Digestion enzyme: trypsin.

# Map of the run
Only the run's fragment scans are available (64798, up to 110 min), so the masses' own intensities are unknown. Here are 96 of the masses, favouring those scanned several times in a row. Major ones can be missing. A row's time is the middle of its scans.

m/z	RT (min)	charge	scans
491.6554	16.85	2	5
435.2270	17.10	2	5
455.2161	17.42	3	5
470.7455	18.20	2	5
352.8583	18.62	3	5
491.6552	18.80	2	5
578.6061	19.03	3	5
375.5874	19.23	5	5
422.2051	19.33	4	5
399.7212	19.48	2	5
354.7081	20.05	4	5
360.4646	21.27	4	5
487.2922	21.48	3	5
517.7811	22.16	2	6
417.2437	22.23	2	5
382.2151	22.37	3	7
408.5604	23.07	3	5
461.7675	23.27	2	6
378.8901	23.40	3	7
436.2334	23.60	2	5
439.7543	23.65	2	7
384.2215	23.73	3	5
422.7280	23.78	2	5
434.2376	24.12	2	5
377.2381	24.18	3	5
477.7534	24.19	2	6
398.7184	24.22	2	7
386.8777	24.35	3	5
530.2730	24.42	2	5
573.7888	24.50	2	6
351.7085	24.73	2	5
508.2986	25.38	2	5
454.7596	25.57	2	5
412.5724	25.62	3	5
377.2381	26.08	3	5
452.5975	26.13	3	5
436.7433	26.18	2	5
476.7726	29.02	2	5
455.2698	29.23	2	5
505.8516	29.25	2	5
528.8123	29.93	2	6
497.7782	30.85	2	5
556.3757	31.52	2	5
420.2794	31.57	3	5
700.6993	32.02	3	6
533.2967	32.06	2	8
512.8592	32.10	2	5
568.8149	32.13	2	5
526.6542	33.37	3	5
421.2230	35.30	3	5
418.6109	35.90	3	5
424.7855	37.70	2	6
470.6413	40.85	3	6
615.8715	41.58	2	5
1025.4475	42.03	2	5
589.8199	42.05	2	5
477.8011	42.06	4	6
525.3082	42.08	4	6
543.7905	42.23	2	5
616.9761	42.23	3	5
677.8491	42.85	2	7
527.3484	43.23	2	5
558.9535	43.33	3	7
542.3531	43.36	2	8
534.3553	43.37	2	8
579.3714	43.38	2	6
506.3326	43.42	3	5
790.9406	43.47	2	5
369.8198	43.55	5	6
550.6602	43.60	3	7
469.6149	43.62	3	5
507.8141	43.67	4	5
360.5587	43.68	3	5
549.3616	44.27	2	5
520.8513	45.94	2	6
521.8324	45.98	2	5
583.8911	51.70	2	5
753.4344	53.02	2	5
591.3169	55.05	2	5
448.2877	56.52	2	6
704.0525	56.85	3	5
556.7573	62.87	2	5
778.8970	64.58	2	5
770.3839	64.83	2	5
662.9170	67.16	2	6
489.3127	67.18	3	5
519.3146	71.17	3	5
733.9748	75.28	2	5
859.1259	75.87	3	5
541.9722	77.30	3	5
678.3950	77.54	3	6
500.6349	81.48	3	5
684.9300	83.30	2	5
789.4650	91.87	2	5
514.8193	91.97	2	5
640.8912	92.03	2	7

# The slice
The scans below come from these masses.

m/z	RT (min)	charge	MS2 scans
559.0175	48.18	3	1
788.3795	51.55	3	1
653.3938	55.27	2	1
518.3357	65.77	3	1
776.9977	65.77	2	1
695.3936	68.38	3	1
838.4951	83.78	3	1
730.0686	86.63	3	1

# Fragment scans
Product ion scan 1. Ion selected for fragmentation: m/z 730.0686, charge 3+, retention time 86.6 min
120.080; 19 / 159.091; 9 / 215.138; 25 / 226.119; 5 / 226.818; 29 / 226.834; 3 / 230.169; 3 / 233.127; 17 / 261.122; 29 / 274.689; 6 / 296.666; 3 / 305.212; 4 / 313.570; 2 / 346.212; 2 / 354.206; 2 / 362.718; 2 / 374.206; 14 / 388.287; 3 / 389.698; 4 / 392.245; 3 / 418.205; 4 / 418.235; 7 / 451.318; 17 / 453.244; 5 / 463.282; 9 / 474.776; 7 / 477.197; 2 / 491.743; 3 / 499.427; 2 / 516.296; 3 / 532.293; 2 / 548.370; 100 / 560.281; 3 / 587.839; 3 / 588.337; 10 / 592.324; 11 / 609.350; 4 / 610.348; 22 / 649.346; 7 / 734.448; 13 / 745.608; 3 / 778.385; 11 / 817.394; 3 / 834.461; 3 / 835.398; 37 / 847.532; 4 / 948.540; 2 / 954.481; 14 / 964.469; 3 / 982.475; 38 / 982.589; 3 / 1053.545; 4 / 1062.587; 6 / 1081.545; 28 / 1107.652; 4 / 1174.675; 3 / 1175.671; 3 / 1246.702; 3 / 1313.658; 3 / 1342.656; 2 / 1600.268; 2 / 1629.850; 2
Best hit: (tmtpro)-SAEGEGFVPYLWPK(tmtpro), 99%
Marked peaks:
y1	451.318
y2	548.370
y2^2	274.689
y3	734.448
y4	847.532
y6	1107.652
b1	392.245
b2	463.282
b3	592.324
b4	649.346
b5	778.385
b7	982.475
b8	1081.545
b6-H2O	817.394
b7-H2O	964.469
a7	954.481
a8	1053.545
internal-PY-CO	233.127
internal-PY	261.122
internal-PYL	374.206
internal-PYLW	560.281
F immonium	120.080
W immonium	159.091
tag ion	305.212

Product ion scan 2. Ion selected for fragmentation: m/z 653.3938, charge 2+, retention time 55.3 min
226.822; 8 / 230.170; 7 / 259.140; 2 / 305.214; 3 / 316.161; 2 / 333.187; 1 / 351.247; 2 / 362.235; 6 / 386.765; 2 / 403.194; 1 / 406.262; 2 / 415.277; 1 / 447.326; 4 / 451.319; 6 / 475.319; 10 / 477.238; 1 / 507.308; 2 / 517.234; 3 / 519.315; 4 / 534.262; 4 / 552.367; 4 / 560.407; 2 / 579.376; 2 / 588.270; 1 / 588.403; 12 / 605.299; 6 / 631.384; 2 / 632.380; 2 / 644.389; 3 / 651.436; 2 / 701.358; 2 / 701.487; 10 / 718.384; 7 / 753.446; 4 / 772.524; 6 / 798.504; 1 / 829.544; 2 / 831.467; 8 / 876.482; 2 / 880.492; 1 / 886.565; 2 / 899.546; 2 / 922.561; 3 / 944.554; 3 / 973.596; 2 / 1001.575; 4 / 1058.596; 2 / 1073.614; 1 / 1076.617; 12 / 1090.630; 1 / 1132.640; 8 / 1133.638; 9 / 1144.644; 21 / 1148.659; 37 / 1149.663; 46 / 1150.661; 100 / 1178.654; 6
Best hit: (tmtpro)-GIILAGGSGTR, 99%
Marked peaks:
y3	333.187
y5	477.238
y6	534.262
y7	605.299
y8	718.384
y9	831.467
y10	944.554
b1	362.235
b2	475.319
b3	588.403
b4	701.487
b5	772.524
b6	829.544
b7	886.565
b8	973.596
y2-NH3	259.140
y3-NH3	316.161
y4-NH3	403.194
y6-NH3	517.234
y7-NH3	588.270
y8-NH3	701.358
a2	447.326
a3	560.407
parent-H2O^2	644.389
tag ion	305.214

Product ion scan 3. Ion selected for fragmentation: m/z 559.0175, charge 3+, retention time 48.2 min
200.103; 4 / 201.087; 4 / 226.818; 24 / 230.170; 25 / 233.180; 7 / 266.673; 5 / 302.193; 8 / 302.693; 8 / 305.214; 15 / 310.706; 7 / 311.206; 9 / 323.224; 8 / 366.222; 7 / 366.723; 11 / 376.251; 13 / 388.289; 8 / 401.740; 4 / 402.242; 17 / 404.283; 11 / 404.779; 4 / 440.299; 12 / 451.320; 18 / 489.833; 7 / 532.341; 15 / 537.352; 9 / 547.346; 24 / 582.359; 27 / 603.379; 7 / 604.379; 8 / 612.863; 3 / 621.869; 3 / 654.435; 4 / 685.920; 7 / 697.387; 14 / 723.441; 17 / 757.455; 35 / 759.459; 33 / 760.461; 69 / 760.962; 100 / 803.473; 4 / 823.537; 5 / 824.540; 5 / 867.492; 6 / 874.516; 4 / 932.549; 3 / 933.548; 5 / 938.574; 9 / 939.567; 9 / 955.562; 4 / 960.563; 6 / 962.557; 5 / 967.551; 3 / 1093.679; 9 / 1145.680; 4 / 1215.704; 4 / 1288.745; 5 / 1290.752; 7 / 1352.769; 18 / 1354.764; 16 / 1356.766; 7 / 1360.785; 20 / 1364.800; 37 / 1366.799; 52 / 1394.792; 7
Best hit: (tmtpro)-AK(tmtpro)AVDMK(tmtpro), 99%
Marked peaks:
y1	451.320
y2	582.359
y3	697.387
y5	867.492
b1	376.251
b2^2	404.779
b3^2	440.299
b4^2	489.833
b5	1093.679
b5^2	547.346
b6^2	612.863
tag ion	305.214

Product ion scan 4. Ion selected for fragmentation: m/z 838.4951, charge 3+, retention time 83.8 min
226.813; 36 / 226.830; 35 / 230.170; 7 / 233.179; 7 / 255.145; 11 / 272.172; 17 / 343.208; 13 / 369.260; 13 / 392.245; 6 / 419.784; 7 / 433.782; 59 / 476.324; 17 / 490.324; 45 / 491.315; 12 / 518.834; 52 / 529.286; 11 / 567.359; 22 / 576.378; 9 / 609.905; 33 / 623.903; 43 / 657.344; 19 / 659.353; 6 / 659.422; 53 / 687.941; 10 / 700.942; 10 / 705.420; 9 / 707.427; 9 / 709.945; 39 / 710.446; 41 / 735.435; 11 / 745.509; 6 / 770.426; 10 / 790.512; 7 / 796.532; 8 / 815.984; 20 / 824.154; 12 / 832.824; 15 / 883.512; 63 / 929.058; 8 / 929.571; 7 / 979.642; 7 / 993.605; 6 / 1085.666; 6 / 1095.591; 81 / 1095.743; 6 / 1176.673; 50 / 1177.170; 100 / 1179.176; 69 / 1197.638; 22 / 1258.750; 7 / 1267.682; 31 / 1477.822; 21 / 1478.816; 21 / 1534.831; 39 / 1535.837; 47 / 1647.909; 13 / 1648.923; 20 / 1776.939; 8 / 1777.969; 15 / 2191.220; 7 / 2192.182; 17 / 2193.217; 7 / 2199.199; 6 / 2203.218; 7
Best hit: (tmtpro)-K(tmtpro)EIGPIATPDLIQWAPR, 99%
Marked peaks:
y2	272.172
y3	343.208
y4	529.286
y5	657.344
y6	770.426
y7	883.512
y9	1095.591
y11	1267.682
y13	1477.822
y14	1534.831
y15	1647.909
b1^2	369.260
b2^2	433.782
b3	979.642
b3^2	490.324
b4^2	518.834
b5^2	567.359
b6^2	623.903
b7^2	659.422
b8^2	709.945
b10^2	815.984
y2-NH3	255.145
b8-H2O^2	700.942
parent-NH3^3	832.824
b8^2 iso1	710.446
y13 iso1	1478.816
y14 iso1	1535.837
y15 iso1	1648.923

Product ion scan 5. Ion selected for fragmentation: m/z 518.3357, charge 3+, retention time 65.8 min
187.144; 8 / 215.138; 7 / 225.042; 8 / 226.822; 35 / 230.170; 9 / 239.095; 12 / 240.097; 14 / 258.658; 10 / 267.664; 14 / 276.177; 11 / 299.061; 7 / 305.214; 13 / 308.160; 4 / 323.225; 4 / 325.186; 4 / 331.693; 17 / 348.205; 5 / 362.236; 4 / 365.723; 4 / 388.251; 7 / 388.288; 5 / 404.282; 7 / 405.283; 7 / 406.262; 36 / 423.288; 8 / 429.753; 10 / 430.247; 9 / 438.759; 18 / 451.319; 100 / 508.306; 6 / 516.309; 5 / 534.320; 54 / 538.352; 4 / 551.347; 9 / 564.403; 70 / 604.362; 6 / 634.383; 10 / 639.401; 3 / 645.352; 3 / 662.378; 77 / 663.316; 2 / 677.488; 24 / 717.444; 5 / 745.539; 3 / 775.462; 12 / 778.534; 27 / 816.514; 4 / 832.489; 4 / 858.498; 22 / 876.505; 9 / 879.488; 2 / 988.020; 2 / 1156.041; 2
Best hit: (tmtpro)-TQQITLIK(tmtpro), 99%
Marked peaks:
y1	451.319
y2	564.403
y3	677.488
y4	778.534
b1	406.262
b2	534.320
b3	662.378
b4	775.462
b5	876.505
b2-H2O	516.309
b3-NH3	645.352
b5-H2O	858.498
a3	634.383
internal-IT-CO	187.144
internal-IT	215.138
tag ion	305.214

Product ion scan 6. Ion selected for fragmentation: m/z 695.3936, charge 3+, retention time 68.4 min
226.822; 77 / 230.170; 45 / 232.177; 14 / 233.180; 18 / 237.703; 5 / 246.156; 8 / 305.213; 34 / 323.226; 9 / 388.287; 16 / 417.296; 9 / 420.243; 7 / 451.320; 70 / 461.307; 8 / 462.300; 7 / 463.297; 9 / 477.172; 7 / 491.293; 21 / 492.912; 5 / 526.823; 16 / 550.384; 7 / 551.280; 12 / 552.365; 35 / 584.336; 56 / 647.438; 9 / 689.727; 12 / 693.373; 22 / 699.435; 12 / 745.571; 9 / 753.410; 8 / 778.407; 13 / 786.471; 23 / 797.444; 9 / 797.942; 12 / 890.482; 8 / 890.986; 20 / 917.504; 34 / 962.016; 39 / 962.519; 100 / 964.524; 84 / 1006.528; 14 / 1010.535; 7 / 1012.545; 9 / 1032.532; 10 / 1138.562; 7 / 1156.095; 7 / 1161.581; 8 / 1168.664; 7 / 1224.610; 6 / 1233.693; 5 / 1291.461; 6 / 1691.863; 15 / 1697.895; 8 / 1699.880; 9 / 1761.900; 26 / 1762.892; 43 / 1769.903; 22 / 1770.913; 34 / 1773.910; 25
Best hit: (tmtpro)-WK(tmtpro)EDMSFTK(tmtpro), 99%
Marked peaks:
y1	451.320
y2	552.365
y3	699.435
y4	786.471
y5	917.504
y6	1032.532
y7	1161.581
y8^2	797.444
b1	491.293
b2^2	462.300
b3^2	526.823
b4^2	584.336
b6^2	693.373
a1	463.297
tag ion	305.213
y8^2 iso1	797.942

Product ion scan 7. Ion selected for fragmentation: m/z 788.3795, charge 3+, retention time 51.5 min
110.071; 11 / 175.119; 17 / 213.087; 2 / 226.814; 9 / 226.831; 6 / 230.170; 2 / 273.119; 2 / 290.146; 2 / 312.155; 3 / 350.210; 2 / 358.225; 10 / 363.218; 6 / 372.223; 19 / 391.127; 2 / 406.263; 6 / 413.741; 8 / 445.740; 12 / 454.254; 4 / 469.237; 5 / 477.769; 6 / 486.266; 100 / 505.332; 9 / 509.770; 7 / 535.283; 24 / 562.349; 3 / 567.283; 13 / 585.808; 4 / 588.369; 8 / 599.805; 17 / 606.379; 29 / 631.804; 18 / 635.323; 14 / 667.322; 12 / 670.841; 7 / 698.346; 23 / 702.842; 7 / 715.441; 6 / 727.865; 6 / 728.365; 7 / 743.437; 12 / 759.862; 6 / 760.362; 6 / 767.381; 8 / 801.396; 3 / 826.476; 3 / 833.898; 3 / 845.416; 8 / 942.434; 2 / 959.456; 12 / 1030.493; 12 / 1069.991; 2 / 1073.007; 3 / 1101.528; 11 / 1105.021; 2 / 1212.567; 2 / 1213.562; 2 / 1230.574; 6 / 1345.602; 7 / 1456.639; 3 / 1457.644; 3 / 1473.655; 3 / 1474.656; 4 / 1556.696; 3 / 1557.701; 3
Best hit: (tmtpro)-TVTHM(ox)QDEAANFPDPVDR, 99%
Marked peaks:
y1	175.119
y2	290.146
y4	486.266
y6	698.346
y7	845.416
y8	959.456
y9	1030.493
y10	1101.528
y11	1230.574
y12	1345.602
y13	1473.655
b1	406.263
b2	505.332
b3	606.379
b4	743.437
b4^2	372.223
b5^2	445.740
b6^2	509.770
b7^2	567.283
b8^2	631.804
b9^2	667.322
b10^2	702.842
b11^2	759.862
y2-NH3	273.119
y4-NH3	469.237
y8-NH3	942.434
y11-H2O	1212.567
y13-NH3	1456.639
y14-CH4SO	1556.696
b3-H2O	588.369
b4-H2O^2	363.218
b5-CH4SO	826.476
a4	715.441
internal-PD	213.087
internal-DPV	312.155
internal-M(ox)QD	391.127
H immonium	110.071
b11^2 iso1	760.362
y11-H2O iso1	1213.562
y13-NH3 iso1	1457.644
y13 iso1	1474.656
y14-CH4SO iso1	1557.701

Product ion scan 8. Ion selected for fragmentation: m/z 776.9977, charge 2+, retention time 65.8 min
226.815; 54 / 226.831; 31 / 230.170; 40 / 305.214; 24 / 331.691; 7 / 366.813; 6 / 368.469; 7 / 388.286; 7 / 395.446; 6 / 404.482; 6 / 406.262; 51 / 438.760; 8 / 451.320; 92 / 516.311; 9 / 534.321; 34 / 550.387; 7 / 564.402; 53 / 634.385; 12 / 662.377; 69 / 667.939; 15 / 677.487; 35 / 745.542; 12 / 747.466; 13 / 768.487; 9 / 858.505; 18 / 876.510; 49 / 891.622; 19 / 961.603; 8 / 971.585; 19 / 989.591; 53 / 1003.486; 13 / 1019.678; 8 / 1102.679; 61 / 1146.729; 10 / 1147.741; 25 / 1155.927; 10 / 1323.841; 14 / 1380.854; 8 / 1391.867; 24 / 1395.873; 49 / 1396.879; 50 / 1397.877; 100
Same neutral mass as scan 5, in a different charge state and at about the same time. The peaks in common include that scan's b1, b2, b3, b5, y1, y2 and y3.
Best hit: (tmtpro)-TQQITLIK(tmtpro), 99%
Marked peaks:
y1	451.320
y2	564.402
y3	677.487
y5	891.622
y6	1019.678
y7	1147.741
b1	406.262
b2	534.321
b3	662.377
b5	876.510
b6	989.591
b7	1102.679
b2-H2O	516.311
b5-H2O	858.505
b6-H2O	971.585
a3	634.385
a6	961.603
parent-NH3^2	768.487
tag ion	305.214

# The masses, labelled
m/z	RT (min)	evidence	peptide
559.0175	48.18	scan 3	(tmtpro)-AK(tmtpro)AVDMK(tmtpro)
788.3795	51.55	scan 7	(tmtpro)-TVTHM(ox)QDEAANFPDPVDR
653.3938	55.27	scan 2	(tmtpro)-GIILAGGSGTR
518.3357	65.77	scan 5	(tmtpro)-TQQITLIK(tmtpro)
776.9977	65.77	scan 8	(tmtpro)-TQQITLIK(tmtpro)
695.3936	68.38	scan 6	(tmtpro)-WK(tmtpro)EDMSFTK(tmtpro)
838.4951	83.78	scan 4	(tmtpro)-K(tmtpro)EIGPIATPDLIQWAPR
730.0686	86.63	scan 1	(tmtpro)-SAEGEGFVPYLWPK(tmtpro)